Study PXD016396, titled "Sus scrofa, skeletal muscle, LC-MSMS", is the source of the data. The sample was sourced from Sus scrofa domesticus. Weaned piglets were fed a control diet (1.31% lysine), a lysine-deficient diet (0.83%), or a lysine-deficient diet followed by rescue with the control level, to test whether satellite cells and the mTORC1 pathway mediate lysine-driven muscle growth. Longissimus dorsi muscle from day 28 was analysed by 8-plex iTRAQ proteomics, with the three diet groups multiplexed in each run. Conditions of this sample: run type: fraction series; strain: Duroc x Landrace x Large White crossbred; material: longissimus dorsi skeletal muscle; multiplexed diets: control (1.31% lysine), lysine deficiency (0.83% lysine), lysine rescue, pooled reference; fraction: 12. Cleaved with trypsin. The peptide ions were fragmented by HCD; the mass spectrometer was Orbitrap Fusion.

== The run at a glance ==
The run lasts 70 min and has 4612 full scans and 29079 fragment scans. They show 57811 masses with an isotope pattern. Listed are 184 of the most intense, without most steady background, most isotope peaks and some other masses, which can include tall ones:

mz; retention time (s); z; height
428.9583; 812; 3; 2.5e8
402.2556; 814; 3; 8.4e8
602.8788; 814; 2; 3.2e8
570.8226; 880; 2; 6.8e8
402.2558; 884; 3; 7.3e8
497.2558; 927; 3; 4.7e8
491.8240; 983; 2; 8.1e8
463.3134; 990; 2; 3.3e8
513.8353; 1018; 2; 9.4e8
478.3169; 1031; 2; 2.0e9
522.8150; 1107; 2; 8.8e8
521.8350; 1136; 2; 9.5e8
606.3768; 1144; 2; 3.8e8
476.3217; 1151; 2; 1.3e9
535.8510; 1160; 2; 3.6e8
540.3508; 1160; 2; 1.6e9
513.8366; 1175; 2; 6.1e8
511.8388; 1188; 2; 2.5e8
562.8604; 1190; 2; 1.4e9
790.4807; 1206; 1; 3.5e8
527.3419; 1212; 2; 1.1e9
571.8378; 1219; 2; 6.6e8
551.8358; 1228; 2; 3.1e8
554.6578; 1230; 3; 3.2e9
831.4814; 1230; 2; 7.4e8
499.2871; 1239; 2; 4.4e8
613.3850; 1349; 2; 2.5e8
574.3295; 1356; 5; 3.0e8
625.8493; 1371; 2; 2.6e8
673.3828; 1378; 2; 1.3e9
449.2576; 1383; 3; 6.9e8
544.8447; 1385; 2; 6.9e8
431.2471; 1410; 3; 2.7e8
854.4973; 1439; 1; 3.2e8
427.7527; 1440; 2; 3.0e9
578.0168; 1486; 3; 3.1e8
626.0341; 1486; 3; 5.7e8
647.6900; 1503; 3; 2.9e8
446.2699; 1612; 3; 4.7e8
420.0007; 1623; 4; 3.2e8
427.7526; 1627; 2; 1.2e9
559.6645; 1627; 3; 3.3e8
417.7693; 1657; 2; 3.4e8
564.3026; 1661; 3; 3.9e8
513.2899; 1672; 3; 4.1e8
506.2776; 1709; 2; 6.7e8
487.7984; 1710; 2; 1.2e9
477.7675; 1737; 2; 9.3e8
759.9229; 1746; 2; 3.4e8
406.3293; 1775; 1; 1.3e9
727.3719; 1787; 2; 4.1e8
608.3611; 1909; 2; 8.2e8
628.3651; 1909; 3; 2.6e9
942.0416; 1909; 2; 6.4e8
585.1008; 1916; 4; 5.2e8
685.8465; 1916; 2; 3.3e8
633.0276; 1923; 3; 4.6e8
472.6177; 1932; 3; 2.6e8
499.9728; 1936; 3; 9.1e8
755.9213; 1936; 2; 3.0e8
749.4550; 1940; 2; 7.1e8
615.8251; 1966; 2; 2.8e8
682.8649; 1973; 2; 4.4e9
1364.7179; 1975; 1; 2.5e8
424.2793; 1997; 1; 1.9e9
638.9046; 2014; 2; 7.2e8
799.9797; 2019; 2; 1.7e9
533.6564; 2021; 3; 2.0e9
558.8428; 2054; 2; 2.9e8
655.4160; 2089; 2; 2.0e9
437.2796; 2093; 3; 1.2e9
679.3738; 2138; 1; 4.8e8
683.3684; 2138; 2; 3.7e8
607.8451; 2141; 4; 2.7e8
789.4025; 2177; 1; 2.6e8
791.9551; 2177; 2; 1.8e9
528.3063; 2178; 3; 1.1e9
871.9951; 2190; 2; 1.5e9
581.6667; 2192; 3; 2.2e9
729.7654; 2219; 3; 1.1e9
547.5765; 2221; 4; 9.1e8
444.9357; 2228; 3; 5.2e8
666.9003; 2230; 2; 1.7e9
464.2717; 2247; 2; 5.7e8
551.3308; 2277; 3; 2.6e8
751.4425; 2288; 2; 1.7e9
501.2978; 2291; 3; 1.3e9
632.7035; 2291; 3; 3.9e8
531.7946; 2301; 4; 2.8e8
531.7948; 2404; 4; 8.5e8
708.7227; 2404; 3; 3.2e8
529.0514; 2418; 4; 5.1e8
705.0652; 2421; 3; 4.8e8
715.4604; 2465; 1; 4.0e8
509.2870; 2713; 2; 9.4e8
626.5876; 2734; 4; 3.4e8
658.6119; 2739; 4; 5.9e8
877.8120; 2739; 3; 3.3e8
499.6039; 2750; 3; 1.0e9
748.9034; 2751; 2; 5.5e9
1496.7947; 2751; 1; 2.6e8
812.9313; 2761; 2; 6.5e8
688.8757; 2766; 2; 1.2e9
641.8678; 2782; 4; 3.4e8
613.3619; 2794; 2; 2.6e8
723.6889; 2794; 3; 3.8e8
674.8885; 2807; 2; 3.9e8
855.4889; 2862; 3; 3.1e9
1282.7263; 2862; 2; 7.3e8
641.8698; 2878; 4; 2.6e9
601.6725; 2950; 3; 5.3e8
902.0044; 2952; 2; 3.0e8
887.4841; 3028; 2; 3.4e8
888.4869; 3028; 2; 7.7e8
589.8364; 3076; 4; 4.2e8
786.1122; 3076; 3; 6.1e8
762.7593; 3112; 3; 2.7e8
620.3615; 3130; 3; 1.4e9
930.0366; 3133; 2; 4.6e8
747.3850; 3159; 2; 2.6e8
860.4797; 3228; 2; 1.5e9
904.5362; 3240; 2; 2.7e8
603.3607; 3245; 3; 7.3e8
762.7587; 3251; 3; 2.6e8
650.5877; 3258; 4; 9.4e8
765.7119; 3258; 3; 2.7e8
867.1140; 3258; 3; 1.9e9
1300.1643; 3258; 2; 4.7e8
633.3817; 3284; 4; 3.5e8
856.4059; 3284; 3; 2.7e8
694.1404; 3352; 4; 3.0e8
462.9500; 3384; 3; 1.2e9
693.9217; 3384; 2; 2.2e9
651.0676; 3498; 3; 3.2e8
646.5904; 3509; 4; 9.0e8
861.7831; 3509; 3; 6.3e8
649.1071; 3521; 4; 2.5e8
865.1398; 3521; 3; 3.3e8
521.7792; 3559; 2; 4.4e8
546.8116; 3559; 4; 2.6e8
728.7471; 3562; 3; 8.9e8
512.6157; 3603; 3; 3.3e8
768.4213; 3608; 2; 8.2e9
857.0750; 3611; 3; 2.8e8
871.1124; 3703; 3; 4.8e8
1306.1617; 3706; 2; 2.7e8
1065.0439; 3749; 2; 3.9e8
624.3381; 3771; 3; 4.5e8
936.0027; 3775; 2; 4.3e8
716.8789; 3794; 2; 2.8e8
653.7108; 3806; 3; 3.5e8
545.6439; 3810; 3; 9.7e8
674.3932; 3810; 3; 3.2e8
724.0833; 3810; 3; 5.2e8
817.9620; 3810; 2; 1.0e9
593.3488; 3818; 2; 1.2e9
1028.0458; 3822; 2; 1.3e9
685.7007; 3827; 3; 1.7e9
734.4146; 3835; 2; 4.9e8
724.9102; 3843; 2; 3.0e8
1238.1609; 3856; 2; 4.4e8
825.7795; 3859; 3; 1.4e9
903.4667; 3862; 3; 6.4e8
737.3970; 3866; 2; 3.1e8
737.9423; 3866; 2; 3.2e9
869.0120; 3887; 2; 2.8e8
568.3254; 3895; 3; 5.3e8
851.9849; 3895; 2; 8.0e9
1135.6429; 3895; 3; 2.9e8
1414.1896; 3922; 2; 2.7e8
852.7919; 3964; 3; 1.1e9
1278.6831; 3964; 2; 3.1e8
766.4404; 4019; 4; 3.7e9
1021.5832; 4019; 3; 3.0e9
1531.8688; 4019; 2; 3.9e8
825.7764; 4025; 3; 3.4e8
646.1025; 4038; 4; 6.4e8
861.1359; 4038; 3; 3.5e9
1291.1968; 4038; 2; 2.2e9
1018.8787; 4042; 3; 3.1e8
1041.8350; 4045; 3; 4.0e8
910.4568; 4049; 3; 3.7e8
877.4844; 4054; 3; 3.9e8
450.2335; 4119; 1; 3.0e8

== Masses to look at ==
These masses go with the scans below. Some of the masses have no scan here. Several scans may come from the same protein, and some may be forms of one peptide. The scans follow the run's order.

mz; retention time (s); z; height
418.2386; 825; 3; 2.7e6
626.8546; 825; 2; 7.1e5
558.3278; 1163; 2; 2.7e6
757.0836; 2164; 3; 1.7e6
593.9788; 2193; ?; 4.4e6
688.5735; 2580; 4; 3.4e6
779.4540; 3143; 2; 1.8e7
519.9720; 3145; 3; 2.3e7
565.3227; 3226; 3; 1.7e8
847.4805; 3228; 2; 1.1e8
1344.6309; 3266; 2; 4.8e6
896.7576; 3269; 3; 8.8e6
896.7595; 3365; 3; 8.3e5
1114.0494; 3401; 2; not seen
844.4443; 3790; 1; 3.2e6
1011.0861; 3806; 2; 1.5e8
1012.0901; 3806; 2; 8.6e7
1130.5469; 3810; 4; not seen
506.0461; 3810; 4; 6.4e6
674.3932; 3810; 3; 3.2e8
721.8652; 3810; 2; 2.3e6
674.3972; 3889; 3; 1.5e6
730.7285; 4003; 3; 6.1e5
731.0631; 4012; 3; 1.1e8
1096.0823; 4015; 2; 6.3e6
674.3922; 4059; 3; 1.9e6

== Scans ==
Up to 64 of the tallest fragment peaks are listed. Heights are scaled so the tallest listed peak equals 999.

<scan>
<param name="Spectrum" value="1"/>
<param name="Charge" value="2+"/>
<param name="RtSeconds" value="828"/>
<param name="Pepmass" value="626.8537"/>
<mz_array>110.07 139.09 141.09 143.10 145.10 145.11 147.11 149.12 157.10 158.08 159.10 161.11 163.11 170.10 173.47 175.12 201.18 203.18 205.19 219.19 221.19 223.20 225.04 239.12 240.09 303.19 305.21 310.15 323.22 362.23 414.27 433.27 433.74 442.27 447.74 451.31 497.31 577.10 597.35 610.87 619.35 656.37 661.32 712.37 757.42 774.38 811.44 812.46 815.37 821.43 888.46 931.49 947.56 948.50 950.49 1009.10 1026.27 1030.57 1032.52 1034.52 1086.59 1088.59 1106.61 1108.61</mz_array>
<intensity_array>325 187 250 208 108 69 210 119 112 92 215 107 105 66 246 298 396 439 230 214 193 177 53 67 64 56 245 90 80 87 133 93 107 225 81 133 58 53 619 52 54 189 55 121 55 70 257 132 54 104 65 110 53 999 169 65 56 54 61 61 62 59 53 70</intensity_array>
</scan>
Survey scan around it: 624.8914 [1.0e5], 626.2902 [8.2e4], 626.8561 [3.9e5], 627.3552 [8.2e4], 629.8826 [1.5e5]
Peak labels: 597.35 y5 | 110.07 immonium H | 175.12 y1 | 811.44 y7 | 442.27 b1 | 656.37 b3 | 414.27 a1 | 712.37 y6 | 310.15 int(THA) | 447.74 b5(2+) | 757.42 b4
Shortlist:
1) (+304.21)-HVDTHALR | 99%
Protein: Myomesin 2 (MYOM2, A0A8D1E6J6)

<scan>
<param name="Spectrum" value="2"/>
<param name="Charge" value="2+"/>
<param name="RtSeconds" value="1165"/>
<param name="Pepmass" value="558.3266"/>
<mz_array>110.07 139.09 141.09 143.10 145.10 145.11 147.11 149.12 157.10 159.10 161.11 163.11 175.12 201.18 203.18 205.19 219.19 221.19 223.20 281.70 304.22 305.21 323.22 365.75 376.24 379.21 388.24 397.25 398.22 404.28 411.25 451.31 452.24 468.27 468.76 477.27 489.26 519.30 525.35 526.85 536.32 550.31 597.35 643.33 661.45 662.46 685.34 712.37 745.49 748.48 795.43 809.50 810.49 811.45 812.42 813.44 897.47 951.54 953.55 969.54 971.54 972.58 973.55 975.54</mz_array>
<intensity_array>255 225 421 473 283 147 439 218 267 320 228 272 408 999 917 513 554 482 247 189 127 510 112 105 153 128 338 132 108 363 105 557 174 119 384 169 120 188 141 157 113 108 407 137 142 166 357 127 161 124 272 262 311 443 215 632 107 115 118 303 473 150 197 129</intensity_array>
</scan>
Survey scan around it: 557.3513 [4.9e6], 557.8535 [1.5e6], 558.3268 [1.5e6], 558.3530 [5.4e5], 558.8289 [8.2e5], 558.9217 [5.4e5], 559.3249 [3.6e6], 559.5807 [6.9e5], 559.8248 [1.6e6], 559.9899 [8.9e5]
Peak labels: 175.12 y1 | 597.35 y5 | 404.28 b1 | 110.07 immonium H | 519.30 b2 | 379.21 b4(2+) | 712.37 y6
Shortlist:
1) (+304.21)-VDTHALR | 45%
Protein: Myomesin 2 (MYOM2, A0A8D1E6J6), if the peptide is right

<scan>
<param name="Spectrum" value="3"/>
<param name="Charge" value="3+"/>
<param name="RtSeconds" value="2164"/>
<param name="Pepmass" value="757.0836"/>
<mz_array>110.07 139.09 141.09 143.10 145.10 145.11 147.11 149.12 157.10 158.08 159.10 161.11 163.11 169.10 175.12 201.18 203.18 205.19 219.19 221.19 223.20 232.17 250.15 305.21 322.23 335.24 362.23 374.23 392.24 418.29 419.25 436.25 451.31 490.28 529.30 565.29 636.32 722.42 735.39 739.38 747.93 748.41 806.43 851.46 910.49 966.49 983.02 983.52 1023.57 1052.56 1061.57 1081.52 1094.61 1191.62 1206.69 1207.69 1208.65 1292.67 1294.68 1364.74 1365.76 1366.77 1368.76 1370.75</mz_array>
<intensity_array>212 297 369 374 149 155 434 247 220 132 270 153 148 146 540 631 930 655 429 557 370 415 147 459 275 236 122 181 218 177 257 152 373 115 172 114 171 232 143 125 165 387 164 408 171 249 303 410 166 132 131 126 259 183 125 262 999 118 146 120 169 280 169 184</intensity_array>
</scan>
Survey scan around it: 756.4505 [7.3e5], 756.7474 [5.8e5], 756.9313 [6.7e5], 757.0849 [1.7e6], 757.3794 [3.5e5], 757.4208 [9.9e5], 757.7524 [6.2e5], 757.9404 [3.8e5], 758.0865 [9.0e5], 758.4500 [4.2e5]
Peak labels: 175.12 y1 | 983.52 b12-NH3(2+) iso1 | 851.46 y7 | 748.41 y10-H2O(2+) | 983.02 b12-NH3(2+) | 966.49 y8 | 722.42 y6 | 392.24 b1 | 110.07 immonium H | 529.30 b2 | 1081.52 y9
Shortlist:
1) (+304.21)-SHLNK(+304.21)DDEGLYTLR | 99%
Protein: Myomesin 2 (MYOM2, A0A8D1E6J6)

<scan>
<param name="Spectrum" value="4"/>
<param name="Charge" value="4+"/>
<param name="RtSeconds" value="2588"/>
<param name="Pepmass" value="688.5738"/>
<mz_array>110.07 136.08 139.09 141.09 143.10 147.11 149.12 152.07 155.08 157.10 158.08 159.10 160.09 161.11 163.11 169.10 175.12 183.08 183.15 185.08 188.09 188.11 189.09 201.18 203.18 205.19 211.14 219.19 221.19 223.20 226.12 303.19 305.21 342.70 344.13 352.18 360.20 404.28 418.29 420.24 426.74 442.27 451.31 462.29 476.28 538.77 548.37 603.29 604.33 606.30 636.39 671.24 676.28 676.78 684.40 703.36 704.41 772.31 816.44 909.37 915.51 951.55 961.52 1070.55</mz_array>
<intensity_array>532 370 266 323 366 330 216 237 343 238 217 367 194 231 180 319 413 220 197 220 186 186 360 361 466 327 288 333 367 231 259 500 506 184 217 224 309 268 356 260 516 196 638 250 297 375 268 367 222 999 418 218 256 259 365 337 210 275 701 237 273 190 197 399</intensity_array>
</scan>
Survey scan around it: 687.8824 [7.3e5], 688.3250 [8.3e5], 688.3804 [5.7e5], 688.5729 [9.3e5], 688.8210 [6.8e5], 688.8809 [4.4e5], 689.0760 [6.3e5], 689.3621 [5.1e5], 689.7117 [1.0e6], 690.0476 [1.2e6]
Peak labels: 606.30 b3 | 816.44 b5 | 110.07 immonium H | 175.12 y1 | 703.36 b4 | 360.20 y3 | 772.31 y6 | 915.51 b6 | 420.24 b1 | 226.12 int(GAP) | 676.78 y11(2+) iso1 | 676.28 y11(2+) | 909.37 y7 | 344.13 int(PMD)
Shortlist:
1) (+304.21)-DADPLVMGAPGAPMDVHC(+57.02)HDANR as its M+1 isotope | 90%
Protein: Myomesin 2 (MYOM2, A0A8D1E6J6)

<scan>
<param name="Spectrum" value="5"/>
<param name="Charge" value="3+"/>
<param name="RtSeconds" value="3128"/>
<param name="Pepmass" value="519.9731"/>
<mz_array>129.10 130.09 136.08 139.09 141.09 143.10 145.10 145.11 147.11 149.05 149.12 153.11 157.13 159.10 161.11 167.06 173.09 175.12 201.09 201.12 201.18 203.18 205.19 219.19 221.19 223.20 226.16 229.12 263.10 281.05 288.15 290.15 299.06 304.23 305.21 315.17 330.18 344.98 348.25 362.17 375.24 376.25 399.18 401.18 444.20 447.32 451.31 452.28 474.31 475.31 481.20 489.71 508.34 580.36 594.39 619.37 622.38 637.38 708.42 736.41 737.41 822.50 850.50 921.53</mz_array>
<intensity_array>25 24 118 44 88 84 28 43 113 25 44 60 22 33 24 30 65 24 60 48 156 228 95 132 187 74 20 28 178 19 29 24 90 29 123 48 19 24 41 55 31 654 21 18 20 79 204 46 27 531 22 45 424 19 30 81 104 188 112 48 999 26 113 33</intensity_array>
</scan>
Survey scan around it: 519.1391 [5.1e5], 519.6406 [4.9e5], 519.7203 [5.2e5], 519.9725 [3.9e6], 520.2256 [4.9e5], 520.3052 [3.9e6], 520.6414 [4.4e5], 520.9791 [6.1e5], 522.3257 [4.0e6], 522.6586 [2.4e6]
Peak labels: 737.41 b4 | 376.25 b1 | 475.31 b2 | 508.34 y2 | 451.31 y1 | 637.38 y3 | 263.10 int(FD) | 850.50 b5 | 708.42 y4 | 622.38 b3 | 619.37 y3-H2O | 447.32 a2 | 173.09 int(AE-CO) | 201.09 int(AE) | 362.17 int(VFD) | 201.12 int(DL-CO) | 348.25 a1 | 921.53 b6 | 594.39 a3 | 229.12 int(DL) | 822.50 a5 | 226.16 y1(2+)
Shortlist:
1) (+304.21)-AVFDLAEGK(+304.21) | 99%
Protein: Myomesin 2 (MYOM2, A0A8D1E6J6)

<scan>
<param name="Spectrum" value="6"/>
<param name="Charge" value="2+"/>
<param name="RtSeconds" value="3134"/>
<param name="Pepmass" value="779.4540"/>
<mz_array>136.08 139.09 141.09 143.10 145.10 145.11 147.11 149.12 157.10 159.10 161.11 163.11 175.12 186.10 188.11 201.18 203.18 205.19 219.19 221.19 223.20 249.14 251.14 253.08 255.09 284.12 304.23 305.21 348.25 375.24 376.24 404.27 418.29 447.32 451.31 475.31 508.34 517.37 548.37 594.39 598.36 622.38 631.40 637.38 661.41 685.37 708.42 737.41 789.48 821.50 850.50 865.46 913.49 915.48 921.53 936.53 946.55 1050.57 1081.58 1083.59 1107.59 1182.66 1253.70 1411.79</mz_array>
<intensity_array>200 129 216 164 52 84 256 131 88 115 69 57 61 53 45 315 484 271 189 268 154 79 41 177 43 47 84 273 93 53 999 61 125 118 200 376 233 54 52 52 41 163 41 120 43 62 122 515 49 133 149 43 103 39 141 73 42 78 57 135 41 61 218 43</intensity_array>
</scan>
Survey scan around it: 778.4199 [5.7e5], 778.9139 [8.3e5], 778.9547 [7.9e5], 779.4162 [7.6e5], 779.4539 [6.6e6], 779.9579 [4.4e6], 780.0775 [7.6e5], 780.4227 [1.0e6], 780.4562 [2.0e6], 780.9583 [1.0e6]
Same neutral mass as scan 5, at another charge and at about the same time. The peaks in common include scan 5's b3, b4, b5, b6, y1, y2, y3 and y4.
Peak labels: 376.24 b1 | 737.41 b4 | 475.31 b2 | 508.34 y2 | 451.31 y1 | 622.38 b3 | 850.50 b5 | 921.53 b6 | 1083.59 y7 | 821.50 y5 | 708.42 y4 | 637.38 y3 | 447.32 a2 | 348.25 a1 | 1050.57 b7 | 936.53 y6 | 1182.66 y8 | 594.39 a3 | 1107.59 b8
Shortlist:
1) (+304.21)-AVFDLAEGK(+304.21) | 99%
Protein: Myomesin 2 (MYOM2, A0A8D1E6J6)

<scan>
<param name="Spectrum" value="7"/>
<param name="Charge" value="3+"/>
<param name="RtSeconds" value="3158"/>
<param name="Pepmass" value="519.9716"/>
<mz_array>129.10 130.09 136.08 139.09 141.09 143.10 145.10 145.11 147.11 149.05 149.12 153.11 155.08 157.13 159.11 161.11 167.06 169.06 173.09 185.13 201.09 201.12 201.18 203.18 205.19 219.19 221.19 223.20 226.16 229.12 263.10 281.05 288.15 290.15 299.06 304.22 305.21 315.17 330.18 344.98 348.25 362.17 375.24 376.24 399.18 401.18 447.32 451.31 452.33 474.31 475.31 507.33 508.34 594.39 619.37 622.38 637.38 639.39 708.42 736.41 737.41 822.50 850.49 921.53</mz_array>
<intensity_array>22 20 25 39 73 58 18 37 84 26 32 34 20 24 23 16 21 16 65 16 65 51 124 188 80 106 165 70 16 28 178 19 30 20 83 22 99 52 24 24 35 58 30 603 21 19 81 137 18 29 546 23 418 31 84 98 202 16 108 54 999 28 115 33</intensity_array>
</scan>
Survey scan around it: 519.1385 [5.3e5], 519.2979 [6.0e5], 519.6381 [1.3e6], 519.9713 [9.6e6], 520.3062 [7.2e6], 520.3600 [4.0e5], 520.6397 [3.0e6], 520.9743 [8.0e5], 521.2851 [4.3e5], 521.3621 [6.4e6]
The same neutral mass as scan 6, at another charge and at about the same time. Shared peaks include scan 6's b3, b4, b5, b6, y1, y2, y3 and y4.
Peak labels: 737.41 b4 | 376.24 b1 | 475.31 b2 | 508.34 y2 | 637.38 y3 | 263.10 int(FD) | 451.31 y1 | 850.49 b5 | 708.42 y4 | 622.38 b3 | 619.37 y3-H2O | 447.32 a2 | 173.09 int(AE-CO) | 201.09 int(AE) | 362.17 int(VFD) | 201.12 int(DL-CO) | 348.25 a1 | 921.53 b6 | 594.39 a3 | 822.50 a5 | 229.12 int(DL) | 157.13 int(LA-CO) | 226.16 y1(2+) | 185.13 int(LA)
Shortlist:
1) (+304.21)-AVFDLAEGK(+304.21) | 99%
Protein: Myomesin 2 (MYOM2, A0A8D1E6J6)

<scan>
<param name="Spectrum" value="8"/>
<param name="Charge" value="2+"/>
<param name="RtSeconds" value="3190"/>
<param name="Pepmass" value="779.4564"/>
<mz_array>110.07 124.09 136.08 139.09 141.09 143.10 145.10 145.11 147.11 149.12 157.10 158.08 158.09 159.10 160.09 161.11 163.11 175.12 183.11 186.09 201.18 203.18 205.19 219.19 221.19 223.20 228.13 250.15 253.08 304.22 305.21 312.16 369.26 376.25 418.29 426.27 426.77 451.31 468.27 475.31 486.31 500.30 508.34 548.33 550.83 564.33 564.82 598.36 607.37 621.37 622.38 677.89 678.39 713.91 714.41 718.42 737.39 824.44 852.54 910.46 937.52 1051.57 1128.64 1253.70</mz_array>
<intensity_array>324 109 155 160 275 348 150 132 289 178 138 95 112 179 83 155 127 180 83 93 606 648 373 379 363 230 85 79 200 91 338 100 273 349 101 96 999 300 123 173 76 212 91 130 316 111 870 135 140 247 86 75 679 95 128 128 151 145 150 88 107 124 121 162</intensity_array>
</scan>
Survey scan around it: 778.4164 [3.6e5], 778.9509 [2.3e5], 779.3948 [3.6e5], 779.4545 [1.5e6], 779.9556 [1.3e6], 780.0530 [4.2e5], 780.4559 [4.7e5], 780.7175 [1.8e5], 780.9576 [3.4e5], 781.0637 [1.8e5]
Peak labels: 376.25 b1 | 451.31 y1 | 475.31 b2 | 508.34 y2 | 622.38 b3
Shortlist:
1) (+304.21)-AVFDLAEGK(+304.21) | 25%
2) (+304.21)-AVFDVDRK(+304.21) | 10%
Protein: Myomesin 2 (MYOM2, A0A8D1E6J6), if the peptide is right

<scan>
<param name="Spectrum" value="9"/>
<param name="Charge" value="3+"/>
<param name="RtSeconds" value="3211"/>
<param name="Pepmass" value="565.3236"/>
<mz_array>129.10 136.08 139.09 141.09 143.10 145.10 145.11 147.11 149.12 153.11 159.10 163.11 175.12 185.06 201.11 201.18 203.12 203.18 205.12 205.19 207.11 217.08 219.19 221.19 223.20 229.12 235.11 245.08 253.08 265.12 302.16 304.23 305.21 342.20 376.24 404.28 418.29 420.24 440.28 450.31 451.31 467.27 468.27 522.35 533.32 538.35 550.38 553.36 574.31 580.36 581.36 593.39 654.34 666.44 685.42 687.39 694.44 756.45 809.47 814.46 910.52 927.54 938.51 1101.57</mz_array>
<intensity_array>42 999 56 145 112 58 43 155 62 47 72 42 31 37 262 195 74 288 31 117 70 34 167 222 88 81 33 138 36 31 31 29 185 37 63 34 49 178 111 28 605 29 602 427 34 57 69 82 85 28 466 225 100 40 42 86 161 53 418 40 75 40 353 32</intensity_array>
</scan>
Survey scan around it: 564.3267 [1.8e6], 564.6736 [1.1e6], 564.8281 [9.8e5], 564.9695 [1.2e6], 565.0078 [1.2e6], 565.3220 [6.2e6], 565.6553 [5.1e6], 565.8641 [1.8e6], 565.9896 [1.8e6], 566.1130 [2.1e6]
Peak labels: 136.08 immonium Y | 451.31 y1 | 468.27 b1 | 581.36 b2 | 522.35 y2 | 809.47 b4 | 938.51 b5 | 593.39 y3 | 694.44 b3 | 245.08 int(DE) | 440.28 a1 | 553.36 a2 | 229.12 int(LD) | 910.52 a5 | 207.11 int(YA-CO) | 756.45 y4 | 666.44 a3 | 342.20 int(LLD) | 217.08 int(DE-CO) | 235.11 int(YA) | 1101.57 b6
Shortlist:
1) (+304.21)-YLLDEYAAK(+304.21) | 99%
Protein: Myomesin 2 (MYOM2, A0A8D1E6J6)

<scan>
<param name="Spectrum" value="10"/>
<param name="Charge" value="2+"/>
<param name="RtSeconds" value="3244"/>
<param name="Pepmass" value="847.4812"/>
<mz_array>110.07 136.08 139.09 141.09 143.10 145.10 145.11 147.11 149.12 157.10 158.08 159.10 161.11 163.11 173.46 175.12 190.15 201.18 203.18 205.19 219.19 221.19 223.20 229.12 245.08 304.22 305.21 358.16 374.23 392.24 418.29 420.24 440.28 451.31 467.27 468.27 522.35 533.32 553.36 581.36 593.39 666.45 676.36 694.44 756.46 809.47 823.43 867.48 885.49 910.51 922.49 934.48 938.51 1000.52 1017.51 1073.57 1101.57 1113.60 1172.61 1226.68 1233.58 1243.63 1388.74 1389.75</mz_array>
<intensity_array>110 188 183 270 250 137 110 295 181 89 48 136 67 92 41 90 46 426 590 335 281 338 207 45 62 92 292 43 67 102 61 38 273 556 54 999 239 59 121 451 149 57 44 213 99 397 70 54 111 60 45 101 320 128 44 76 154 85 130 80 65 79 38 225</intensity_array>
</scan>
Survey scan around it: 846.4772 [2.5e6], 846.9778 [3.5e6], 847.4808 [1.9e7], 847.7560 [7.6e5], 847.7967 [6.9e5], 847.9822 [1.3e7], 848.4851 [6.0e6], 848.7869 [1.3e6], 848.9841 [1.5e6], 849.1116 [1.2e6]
Same neutral mass as scan 9, in a different charge state. The peaks in common include scan 9's b3, b4, b5, b6, y1, y2, y3 and y4.
Peak labels: 468.27 b1 | 451.31 y1 | 581.36 b2 | 809.47 b4 | 938.51 b5 | 440.28 a1 | 522.35 y2 | 694.44 b3 | 136.08 immonium Y | 1101.57 b6 | 593.39 y3 | 1172.61 b7 | 1000.52 y6 | 553.36 a2 | 885.49 y5 | 756.46 y4 | 1113.60 y7 | 1226.68 y8 | 1243.63 b8 | 1073.57 a6 | 910.51 a5 | 666.45 a3 | 867.48 y5-H2O | 229.12 int(LD) | 358.16 int(LDE)
Shortlist:
1) (+304.21)-YLLDEYAAK(+304.21) | 99%
Protein: Myomesin 2 (MYOM2, A0A8D1E6J6)

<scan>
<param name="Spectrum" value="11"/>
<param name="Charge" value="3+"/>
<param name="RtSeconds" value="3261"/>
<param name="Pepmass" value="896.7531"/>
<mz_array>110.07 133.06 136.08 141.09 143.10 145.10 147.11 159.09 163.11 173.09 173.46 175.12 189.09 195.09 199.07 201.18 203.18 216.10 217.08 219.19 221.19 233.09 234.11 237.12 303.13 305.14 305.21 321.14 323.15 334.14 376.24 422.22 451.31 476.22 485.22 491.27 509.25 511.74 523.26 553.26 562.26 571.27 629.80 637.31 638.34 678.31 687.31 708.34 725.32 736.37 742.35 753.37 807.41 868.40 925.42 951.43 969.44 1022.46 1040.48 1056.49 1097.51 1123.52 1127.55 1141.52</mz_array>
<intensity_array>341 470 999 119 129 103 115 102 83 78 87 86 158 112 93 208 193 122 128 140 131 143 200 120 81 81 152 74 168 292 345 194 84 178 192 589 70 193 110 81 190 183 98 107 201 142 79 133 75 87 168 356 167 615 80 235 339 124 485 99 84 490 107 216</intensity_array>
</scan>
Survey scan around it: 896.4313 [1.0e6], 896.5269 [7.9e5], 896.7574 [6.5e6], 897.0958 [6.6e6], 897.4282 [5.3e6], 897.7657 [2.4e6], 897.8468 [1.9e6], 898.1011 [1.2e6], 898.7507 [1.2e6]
Peak labels: 136.08 immonium Y | 868.40 b5 | 491.27 b2 | 1123.52 b8-H2O | 1040.48 b7 | 133.06 y1 | 753.37 b4 | 376.24 b1 | 110.07 immonium H | 969.44 b6 | 951.43 b6-H2O | 1141.52 b8 | 638.34 b3 | 234.11 y2 | 422.22 int(VHGQ) | 742.35 y7 | 323.15 int(HGQ) | 189.09 int(ST) | 217.08 y2-NH3 | 1022.46 b7-H2O | 216.10 y2-H2O | 195.09 int(HG) | 1127.55 y11 | 1056.49 y10 | 303.13 y3-H2O | 173.09 int(TA) | 725.32 y7-NH3 | 321.14 y3
Shortlist:
1) (+304.21)-ADFDDTATYSAVATNVHGQVSTN | 99%
Protein: Myomesin 2 (MYOM2, A0A8D1E6J6)

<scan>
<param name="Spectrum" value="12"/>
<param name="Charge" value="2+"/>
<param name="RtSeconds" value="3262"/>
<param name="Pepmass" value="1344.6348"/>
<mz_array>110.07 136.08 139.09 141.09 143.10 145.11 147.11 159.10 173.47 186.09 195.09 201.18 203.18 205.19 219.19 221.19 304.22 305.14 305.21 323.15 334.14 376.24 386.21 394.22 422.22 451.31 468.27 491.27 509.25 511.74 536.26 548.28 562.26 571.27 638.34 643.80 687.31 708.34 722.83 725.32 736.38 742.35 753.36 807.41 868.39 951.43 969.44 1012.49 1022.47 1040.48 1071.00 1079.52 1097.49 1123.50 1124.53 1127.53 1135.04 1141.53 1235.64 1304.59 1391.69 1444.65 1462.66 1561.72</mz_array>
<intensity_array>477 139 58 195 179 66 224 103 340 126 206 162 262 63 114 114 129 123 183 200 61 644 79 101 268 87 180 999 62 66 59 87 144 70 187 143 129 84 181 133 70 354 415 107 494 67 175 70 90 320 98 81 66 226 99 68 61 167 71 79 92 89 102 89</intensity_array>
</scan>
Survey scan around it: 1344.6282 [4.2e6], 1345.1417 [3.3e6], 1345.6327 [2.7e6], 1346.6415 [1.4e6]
Same neutral mass as scan 11, in a different charge state and at about the same time. The peaks in common include scan 11's b3, b4, b5, b6, b7, b8, y7 and y11.
Peak labels: 491.27 b2 | 376.24 b1 | 868.39 b5 | 110.07 immonium H | 753.36 b4 | 742.35 y7 | 1040.48 b7 | 422.22 int(VHGQ) | 1123.50 b8-H2O | 195.09 int(HG) | 323.15 int(HGQ) | 638.34 b3 | 969.44 b6 | 1141.53 b8 | 136.08 immonium Y | 725.32 y7-NH3 | 186.09 int(GQ) | 1462.66 b11 | 1071.00 b18(2+) | 1022.47 b7-H2O | 1444.65 b11-H2O | 1561.72 b12 | 1304.59 b9 | 1012.49 a7 | 1127.53 y11 | 951.43 b6-H2O | 1135.04 b19(2+)
Shortlist:
1) (+304.21)-ADFDDTATYSAVATNVHGQVSTN | 99%
Protein: Myomesin 2 (MYOM2, A0A8D1E6J6)

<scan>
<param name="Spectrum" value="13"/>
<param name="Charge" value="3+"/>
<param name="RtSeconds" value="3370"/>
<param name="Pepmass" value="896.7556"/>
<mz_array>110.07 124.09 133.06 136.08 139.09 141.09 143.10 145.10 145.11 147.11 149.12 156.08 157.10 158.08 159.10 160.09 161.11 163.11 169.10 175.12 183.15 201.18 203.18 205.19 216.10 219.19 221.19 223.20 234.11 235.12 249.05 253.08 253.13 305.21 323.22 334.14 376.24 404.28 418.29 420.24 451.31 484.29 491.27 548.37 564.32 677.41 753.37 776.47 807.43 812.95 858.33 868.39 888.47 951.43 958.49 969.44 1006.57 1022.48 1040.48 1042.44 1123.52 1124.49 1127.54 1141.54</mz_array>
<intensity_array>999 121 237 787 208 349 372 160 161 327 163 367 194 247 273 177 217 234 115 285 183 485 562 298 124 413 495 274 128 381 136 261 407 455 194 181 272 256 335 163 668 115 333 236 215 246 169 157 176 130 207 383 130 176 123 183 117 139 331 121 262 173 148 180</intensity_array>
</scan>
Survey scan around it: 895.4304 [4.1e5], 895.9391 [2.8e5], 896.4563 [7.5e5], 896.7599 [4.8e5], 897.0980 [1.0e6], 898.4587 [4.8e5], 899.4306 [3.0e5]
The same precursor as scan 11, but 2 min later. Shared peaks include that scan's b4, b5, b6, b7, b8, y1, y2 and y11.
Peak labels: 110.07 immonium H | 136.08 immonium Y | 868.39 b5 | 491.27 b2 | 1040.48 b7 | 376.24 b1 | 1123.52 b8-H2O | 133.06 y1 | 969.44 b6 | 1141.54 b8 | 951.43 b6-H2O | 753.37 b4 | 1127.54 y11 | 1022.48 b7-H2O | 234.11 y2 | 216.10 y2-H2O
Shortlist:
1) (+304.21)-ADFDDTATYSAVATNVHGQVSTN | 90%
Protein: Myomesin 2 (MYOM2, A0A8D1E6J6)

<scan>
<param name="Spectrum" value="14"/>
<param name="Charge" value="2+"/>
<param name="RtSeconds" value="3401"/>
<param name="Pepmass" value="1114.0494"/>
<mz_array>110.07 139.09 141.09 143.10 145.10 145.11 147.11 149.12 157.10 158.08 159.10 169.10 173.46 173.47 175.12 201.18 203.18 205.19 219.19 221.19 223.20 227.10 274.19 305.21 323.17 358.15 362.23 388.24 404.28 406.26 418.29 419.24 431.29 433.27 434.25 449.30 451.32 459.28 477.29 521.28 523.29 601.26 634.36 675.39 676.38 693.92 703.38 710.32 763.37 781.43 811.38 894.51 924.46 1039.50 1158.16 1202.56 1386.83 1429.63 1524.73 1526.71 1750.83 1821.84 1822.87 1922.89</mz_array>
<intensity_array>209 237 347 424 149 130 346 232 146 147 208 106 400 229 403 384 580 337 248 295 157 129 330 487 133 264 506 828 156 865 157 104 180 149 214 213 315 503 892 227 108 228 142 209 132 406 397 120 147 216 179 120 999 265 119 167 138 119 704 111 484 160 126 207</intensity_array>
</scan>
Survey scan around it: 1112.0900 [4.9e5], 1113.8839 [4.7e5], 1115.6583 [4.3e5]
Peak labels: 924.46 y7 | 477.29 b2 | 406.26 b1 | 1524.73 y13 | 459.28 b2-H2O | 305.21 cleaved tag | 1750.83 y15 | 175.12 y1 | 703.38 b4 | 274.19 y2 | 1039.50 y8 | 601.26 int(PGPAYD) | 449.30 a2 | 675.39 a4 | 811.38 y6 | 1202.56 y9 | 1821.84 y16 | 323.17 int(PGPA) | 710.32 y5
Shortlist:
1) (+304.21)-TAPEPGPAYDLTFC(+57.02)EVR | 99%
Protein: Myomesin 2 (MYOM2, A0A8D1E6J6)

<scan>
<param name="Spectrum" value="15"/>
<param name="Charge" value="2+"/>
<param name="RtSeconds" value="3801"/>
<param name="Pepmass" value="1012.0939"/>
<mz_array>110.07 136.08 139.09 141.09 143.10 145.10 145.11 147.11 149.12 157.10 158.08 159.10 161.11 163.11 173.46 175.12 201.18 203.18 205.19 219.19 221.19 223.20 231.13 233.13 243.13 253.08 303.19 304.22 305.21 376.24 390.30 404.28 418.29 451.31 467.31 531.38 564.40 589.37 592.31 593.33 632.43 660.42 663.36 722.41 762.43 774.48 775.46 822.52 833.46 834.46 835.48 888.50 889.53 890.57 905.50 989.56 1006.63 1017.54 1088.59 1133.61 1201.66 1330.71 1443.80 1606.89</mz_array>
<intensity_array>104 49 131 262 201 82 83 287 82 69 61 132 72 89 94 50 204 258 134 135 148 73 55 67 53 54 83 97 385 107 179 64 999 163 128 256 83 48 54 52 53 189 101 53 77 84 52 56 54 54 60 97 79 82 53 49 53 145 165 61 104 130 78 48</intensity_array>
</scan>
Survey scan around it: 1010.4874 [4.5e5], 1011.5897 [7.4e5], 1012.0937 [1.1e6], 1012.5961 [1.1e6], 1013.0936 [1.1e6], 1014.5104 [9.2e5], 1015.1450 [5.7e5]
Peak labels: 451.31 y1 | 376.24 b1 | 663.36 b4 | 564.40 y2 | 762.43 b5 | 834.46 b6 iso1 | 833.46 b6 | 592.31 b3
Shortlist:
1) (+304.21)-ASEAVAALDPLDLK(+304.21) as its M+2 isotope | 70%
Protein: Myomesin 2 (MYOM2, A0A8D1E6J6), if the peptide is right

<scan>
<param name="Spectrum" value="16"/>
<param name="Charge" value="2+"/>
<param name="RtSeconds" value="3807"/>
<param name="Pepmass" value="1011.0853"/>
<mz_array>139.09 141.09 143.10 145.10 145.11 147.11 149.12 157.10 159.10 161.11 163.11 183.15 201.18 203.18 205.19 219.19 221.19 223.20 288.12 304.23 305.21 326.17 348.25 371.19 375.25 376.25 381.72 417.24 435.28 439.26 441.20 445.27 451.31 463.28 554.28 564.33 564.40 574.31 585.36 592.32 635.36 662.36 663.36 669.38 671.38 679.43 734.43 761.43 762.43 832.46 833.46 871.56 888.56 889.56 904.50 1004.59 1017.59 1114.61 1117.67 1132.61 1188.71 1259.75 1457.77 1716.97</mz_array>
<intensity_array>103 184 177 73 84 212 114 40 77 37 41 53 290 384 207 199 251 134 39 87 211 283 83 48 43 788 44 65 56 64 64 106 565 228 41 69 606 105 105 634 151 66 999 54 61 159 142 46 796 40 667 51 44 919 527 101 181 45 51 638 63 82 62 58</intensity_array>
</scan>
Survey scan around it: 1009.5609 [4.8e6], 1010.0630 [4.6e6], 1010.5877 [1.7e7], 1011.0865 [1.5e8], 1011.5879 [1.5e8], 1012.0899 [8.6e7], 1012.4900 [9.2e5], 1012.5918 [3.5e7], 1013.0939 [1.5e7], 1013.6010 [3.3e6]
Peak labels: 663.36 b4 | 889.56 y5 | 762.43 b5 | 376.25 b1 | 833.46 b6 | 1132.61 b9 | 592.32 b3 | 564.40 y2 | 451.31 y1 | 904.50 b7 | 326.17 int(LDP) | 463.28 b2 | 1017.59 b8 | 679.43 y3 | 635.36 a4 | 734.43 a5 | 445.27 b2-H2O | 574.31 b3-H2O | 1004.59 y6 | 348.25 a1 | 1259.75 y9 | 564.33 a3 | 1188.71 y8 | 1457.77 b12 | 435.28 a2 | 1117.67 y7 | 871.56 y5-H2O | 371.19 int(EAVA) | 1114.61 b9-H2O | 288.12 int(SEA)
Shortlist:
1) (+304.21)-ASEAVAALDPLDLK(+304.21) | 99%
Protein: Myomesin 2 (MYOM2, A0A8D1E6J6)

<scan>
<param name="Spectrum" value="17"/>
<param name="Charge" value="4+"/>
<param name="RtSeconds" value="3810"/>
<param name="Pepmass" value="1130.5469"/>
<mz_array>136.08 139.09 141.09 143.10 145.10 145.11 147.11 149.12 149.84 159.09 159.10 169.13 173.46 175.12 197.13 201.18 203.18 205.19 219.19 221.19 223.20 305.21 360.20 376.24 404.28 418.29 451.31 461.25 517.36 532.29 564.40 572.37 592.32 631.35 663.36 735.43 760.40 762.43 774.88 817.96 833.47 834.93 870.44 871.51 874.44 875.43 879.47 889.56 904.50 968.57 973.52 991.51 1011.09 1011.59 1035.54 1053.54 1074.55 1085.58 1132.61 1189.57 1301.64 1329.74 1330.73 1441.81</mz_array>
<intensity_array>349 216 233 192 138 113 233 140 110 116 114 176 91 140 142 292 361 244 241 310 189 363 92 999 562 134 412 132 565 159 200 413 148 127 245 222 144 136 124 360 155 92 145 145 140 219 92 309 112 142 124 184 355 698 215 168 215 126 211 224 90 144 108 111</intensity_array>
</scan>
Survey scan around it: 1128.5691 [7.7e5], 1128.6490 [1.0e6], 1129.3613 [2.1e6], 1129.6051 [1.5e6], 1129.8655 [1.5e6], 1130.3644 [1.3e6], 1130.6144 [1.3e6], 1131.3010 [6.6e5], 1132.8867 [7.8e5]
Peak labels: 376.24 b1 | 572.37 b3 | 136.08 immonium Y | 1189.57 y11 | 735.43 b4 | 1035.54 b8-H2O | 1074.55 y10 | 1132.61 b9-H2O | 1053.54 b8 | 532.29 y5 | 760.40 y7 | 874.44 y8 | 175.12 y1 | 461.25 y4 | 631.35 y6 | 973.52 y9 | 159.09 immonium W | 360.20 y3 | 879.47 b6
Shortlist:
1) (+304.21)-APVYSGSSPVSGYFVDFK(+304.21)EEDSGEWN(+0.98)TVNEVATANR as its M+1 isotope | 80%
2) (+304.21)-APVYSGSSPVSGYFVDFK(+304.21)EEDSGEWNTVNEVATANR as its M+2 isotope | 5%
Protein: Myomesin 2 (MYOM2, A0A8D1E6J6)

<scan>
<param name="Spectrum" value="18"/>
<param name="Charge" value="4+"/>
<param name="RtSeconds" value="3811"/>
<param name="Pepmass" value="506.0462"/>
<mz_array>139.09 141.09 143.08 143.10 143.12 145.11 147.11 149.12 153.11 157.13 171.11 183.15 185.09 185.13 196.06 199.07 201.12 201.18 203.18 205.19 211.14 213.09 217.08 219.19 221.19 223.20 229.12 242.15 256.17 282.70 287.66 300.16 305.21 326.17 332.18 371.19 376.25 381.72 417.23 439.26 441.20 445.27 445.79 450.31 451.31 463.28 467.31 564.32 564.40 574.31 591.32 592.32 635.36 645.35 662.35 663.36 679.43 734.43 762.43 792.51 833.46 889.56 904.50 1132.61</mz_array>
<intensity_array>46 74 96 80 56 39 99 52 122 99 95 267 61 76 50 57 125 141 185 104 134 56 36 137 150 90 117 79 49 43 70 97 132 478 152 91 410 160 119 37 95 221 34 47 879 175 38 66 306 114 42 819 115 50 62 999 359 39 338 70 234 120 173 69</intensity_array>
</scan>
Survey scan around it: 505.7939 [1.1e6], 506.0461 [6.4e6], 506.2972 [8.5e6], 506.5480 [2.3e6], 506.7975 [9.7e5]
The same neutral mass as scan 16, at another charge and at about the same time. The peaks in common include scan 16's b5, b6, b7, b9, y1, y2, y3 and y5.
Peak labels: 663.36 b4 | 451.31 y1 | 592.32 b3 | 326.17 int(LDP) | 376.25 b1 | 679.43 y3 | 762.43 b5 | 564.40 y2 | 183.15 int(PL-CO) | 833.46 b6 | 445.27 b2-H2O | 463.28 b2 | 904.50 b7 | 211.14 int(PL) | 201.12 int(LD-CO) | 889.56 y5 | 229.12 int(LD) | 635.36 a4 | 574.31 b3-H2O | 157.13 int(AL-CO) | 300.16 int(EAV) | 143.08 int(AA) | 171.11 int(AV) | 441.20 int(DPLD) | 371.19 int(EAVA) | 242.15 int(AVA) | 185.13 int(AL) | 792.51 y4 | 1132.61 b9 | 564.32 a3 | 185.09 int(DP-CO) | 199.07 int(SE-H2O) | 213.09 int(DP) | 143.12 int(AV-CO) | 645.35 b4-H2O | 256.17 int(AAL) | 282.70 y2(2+) | 734.43 a5 | 217.08 int(SE)
Shortlist:
1) (+304.21)-ASEAVAALDPLDLK(+304.21) | 99%
Protein: Myomesin 2 (MYOM2, A0A8D1E6J6)

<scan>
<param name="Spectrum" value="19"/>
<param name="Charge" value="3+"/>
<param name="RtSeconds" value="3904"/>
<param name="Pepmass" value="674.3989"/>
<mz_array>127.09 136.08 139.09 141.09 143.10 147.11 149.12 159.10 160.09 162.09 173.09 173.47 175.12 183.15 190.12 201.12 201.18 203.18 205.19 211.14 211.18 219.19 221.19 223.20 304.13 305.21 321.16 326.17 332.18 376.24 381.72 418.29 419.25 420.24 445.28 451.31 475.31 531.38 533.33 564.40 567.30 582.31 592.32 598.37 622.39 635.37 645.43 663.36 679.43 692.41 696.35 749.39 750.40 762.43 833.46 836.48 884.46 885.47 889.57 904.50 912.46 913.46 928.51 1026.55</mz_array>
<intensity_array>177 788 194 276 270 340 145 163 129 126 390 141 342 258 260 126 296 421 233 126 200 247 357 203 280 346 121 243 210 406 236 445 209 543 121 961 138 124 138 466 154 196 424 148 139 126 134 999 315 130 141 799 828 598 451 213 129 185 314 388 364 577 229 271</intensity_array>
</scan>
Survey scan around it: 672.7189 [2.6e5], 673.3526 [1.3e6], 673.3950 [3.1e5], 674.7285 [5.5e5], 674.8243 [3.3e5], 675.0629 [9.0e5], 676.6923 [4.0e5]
Same neutral mass as scan 16, in a different charge state, but 2 min later. Shared peaks include that scan's b4, b5, b6, b7, y1, y2, y3 and y5.
Peak labels: 663.36 b4 | 451.31 y1 | 762.43 b5 | 564.40 y2 | 833.46 b6 | 592.32 b3 | 376.24 b1 | 904.50 b7 | 679.43 y3 | 889.57 y5 | 326.17 int(LDP) | 635.37 a4 | 445.28 y5(2+)
Shortlist:
1) (+304.21)-ASEAVAALDPLDLK(+304.21) | 99%
Protein: Myomesin 2 (MYOM2, A0A8D1E6J6)

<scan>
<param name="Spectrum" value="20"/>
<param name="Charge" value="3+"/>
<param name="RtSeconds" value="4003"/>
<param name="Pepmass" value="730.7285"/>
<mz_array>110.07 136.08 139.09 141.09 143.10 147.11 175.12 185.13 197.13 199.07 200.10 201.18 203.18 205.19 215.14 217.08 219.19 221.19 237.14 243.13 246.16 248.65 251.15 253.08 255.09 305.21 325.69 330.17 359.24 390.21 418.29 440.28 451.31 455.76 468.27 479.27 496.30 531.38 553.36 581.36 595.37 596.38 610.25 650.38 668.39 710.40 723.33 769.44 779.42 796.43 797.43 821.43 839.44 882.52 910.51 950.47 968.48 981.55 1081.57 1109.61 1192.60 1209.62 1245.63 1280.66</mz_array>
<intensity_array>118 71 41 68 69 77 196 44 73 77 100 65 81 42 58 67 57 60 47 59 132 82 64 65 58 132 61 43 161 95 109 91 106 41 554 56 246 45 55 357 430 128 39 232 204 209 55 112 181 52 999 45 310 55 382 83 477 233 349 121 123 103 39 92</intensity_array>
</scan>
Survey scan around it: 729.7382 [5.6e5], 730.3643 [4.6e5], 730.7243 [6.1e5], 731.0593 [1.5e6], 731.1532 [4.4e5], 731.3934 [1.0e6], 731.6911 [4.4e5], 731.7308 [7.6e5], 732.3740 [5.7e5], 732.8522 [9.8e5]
Peak labels: 797.43 b4 | 468.27 b1 | 968.48 y8 | 595.37 y5 | 910.51 b5 | 581.36 b2 | 1081.57 y9 | 839.44 y7 | 496.30 y4 | 981.55 b6 | 650.38 b3-H2O | 710.40 y6 | 668.39 b3 | 175.12 y1 | 779.42 b4-H2O | 359.24 y3 | 246.16 y2 | 1192.60 y10-NH3 | 1109.61 b7 | 110.07 immonium H | 769.44 a4 | 1209.62 y10 | 200.10 int(AQ) | 1280.66 y11 | 440.28 a1 | 950.47 y8-H2O | 248.65 y4(2+) | 199.07 int(SE-H2O) | 136.08 immonium Y | 217.08 int(SE) | 251.15 int(HL) | 243.13 int(EL) | 215.14 int(EL-CO) | 479.27 y4-NH3 | 882.52 a5 | 553.36 a2 | 237.14 int(VH) | 821.43 y7-H2O | 185.13 int(LA) | 330.17 int(LSE)
Shortlist:
1) (+304.21)-YLSELAQLEEDVHLAR | 99%
Protein: Myomesin 2 (MYOM2, A0A8D1E6J6)

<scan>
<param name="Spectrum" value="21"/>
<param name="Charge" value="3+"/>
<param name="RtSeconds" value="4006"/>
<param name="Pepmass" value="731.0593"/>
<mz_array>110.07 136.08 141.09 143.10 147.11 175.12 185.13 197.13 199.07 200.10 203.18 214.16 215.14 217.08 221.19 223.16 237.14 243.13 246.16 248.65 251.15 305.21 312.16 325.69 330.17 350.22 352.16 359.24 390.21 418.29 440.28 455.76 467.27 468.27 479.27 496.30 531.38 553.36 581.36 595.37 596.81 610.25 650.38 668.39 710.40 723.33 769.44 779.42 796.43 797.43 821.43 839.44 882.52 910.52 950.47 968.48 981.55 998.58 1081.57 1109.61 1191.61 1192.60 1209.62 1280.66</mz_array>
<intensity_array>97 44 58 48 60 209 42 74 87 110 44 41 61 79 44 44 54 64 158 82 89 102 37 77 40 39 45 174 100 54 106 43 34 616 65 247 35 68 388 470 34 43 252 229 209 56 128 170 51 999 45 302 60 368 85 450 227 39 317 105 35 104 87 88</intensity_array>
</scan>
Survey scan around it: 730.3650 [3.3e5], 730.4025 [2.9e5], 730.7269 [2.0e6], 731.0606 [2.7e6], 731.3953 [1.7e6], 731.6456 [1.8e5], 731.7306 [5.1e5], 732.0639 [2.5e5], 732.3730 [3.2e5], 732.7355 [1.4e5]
Peak labels: 797.43 b4 | 468.27 b1 | 595.37 y5 | 968.48 y8 | 581.36 b2 | 910.52 b5 | 1081.57 y9 | 839.44 y7 | 650.38 b3-H2O | 496.30 y4 | 668.39 b3 | 981.55 b6 | 175.12 y1 | 710.40 y6 | 359.24 y3 | 779.42 b4-H2O | 246.16 y2 | 769.44 a4 | 200.10 int(AQ) | 440.28 a1 | 1109.61 b7 | 1192.60 y10-NH3 | 110.07 immonium H | 251.15 int(HL) | 1280.66 y11 | 1209.62 y10 | 199.07 int(SE-H2O) | 950.47 y8-H2O | 248.65 y4(2+) | 217.08 int(SE) | 553.36 a2 | 479.27 y4-NH3 | 243.13 int(EL) | 215.14 int(EL-CO) | 882.52 a5 | 237.14 int(VH) | 821.43 y7-H2O | 352.16 int(DVH) | 223.16 int(HL-CO) | 136.08 immonium Y | 185.13 int(LA) | 330.17 int(LSE) | 350.22 int(VHL) | 312.16 int(LSE-H2O) | 1191.61 y10-H2O | 596.81 y10-NH3(2+)
Shortlist:
1) (+304.21)-YLSELAQLEEDVHLAR as its M+1 isotope | 99%
Protein: Myomesin 2 (MYOM2, A0A8D1E6J6)

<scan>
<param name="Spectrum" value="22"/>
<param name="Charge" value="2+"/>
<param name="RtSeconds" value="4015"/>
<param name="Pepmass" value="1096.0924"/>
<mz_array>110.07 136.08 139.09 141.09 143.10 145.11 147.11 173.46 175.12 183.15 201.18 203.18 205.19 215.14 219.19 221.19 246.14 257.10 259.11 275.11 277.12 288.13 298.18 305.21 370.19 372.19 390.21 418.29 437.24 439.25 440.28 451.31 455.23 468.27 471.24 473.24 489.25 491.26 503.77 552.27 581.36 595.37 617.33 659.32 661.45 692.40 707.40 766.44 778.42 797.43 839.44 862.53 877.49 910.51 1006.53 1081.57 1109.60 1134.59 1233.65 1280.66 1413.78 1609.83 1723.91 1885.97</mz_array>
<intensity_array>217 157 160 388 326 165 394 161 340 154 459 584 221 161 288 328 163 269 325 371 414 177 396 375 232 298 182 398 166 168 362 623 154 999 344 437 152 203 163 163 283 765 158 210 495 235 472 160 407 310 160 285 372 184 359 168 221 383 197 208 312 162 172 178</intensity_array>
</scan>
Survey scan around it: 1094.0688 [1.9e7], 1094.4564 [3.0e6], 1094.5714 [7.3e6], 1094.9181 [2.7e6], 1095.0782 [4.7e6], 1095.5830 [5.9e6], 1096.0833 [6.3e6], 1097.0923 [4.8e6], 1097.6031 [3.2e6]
Peak labels: 468.27 b1 | 595.37 y5 | 440.28 a1 | 175.12 y1 | 797.43 b4 | 581.36 b2 | 1109.60 b7 | 110.07 immonium H | 1280.66 y11 | 910.51 b5 | 1081.57 y9 | 1609.83 y14 | 839.44 y7 | 136.08 immonium Y
Shortlist:
1) (+304.21)-YLSELAQLEEDVHLAR as its M+1 isotope | 99%
Protein: Myomesin 2 (MYOM2, A0A8D1E6J6)

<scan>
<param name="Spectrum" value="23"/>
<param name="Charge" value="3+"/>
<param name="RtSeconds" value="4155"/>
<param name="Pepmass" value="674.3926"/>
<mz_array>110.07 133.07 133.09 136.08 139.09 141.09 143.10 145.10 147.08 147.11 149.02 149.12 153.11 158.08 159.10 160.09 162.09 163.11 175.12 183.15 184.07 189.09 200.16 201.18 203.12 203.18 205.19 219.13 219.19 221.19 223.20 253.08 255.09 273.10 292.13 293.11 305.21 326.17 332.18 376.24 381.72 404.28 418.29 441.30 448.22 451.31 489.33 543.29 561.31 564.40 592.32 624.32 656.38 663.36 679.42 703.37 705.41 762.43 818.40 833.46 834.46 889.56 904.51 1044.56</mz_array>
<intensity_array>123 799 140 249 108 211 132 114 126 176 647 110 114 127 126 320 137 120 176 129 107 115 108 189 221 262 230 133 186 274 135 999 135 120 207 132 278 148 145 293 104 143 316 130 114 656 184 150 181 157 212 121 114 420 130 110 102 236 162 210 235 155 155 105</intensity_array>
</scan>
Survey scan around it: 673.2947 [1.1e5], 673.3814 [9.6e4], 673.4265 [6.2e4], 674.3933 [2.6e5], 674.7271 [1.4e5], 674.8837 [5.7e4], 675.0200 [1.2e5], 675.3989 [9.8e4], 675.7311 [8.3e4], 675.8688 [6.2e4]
Same neutral mass as scan 16, at another charge, but 6 min later. The peaks in common include that scan's b4, b5, b6, b7, y1, y2, y3 and y5.
Peak labels: 451.31 y1 | 663.36 b4 | 376.24 b1 | 762.43 b5 | 592.32 b3 | 833.46 b6 | 564.40 y2 | 904.51 b7 | 889.56 y5 | 679.42 y3
Shortlist:
1) (+304.21)-ASEAVAALDPLDLK(+304.21) | 99%
Protein: Myomesin 2 (MYOM2, A0A8D1E6J6)

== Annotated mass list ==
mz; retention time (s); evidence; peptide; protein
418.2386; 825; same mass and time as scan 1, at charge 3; (+304.21)-HVDTHALR; MYOM2
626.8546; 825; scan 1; (+304.21)-HVDTHALR; MYOM2
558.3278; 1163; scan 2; (+304.21)-VDTHALR (only a guess); MYOM2, if the peptide is right
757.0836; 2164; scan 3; (+304.21)-SHLNK(+304.21)DDEGLYTLR; MYOM2
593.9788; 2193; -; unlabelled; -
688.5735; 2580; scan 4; (+304.21)-DADPLVMGAPGAPMDVHC(+57.02)HDANR as its M+1 isotope; MYOM2
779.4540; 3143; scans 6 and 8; (+304.21)-AVFDLAEGK(+304.21); MYOM2
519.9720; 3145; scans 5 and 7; (+304.21)-AVFDLAEGK(+304.21); MYOM2
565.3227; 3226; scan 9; (+304.21)-YLLDEYAAK(+304.21); MYOM2
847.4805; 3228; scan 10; (+304.21)-YLLDEYAAK(+304.21); MYOM2
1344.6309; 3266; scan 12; (+304.21)-ADFDDTATYSAVATNVHGQVSTN; MYOM2
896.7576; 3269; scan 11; (+304.21)-ADFDDTATYSAVATNVHGQVSTN; MYOM2
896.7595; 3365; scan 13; (+304.21)-ADFDDTATYSAVATNVHGQVSTN; MYOM2
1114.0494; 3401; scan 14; (+304.21)-TAPEPGPAYDLTFC(+57.02)EVR; MYOM2
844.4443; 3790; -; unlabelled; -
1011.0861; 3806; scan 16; (+304.21)-ASEAVAALDPLDLK(+304.21); MYOM2
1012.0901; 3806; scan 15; (+304.21)-ASEAVAALDPLDLK(+304.21) as its M+2 isotope (uncertain); MYOM2, if the peptide is right
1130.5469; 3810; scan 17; (+304.21)-APVYSGSSPVSGYFVDFK(+304.21)EEDSGEWN(+0.98)TVNEVATANR as its M+1 isotope (uncertain); MYOM2
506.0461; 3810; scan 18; (+304.21)-ASEAVAALDPLDLK(+304.21); MYOM2
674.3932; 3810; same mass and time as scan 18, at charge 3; (+304.21)-ASEAVAALDPLDLK(+304.21); MYOM2
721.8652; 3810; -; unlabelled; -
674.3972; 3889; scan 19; (+304.21)-ASEAVAALDPLDLK(+304.21); MYOM2
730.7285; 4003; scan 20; (+304.21)-YLSELAQLEEDVHLAR; MYOM2
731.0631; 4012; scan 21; (+304.21)-YLSELAQLEEDVHLAR as its M+1 isotope; MYOM2
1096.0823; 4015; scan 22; (+304.21)-YLSELAQLEEDVHLAR as its M+1 isotope; MYOM2
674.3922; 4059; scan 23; (+304.21)-ASEAVAALDPLDLK(+304.21); MYOM2

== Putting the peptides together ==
- Scans 1, 3, 4, 5, 6, 7, 9, 10, 11, 12, 13, 14, 16, 17, 18, 19, 20, 21, 22 and 23: 10 peptides of Myomesin 2 (MYOM2, A0A8D1E6J6). These scans cover residues 34-42, 118-133, 147-154, 241-263, 365-378, 396-418, 493-506, 593-601, 831-847 and 857-892 of its 1484 residues. Scans 2, 8 and 15 may belong here too.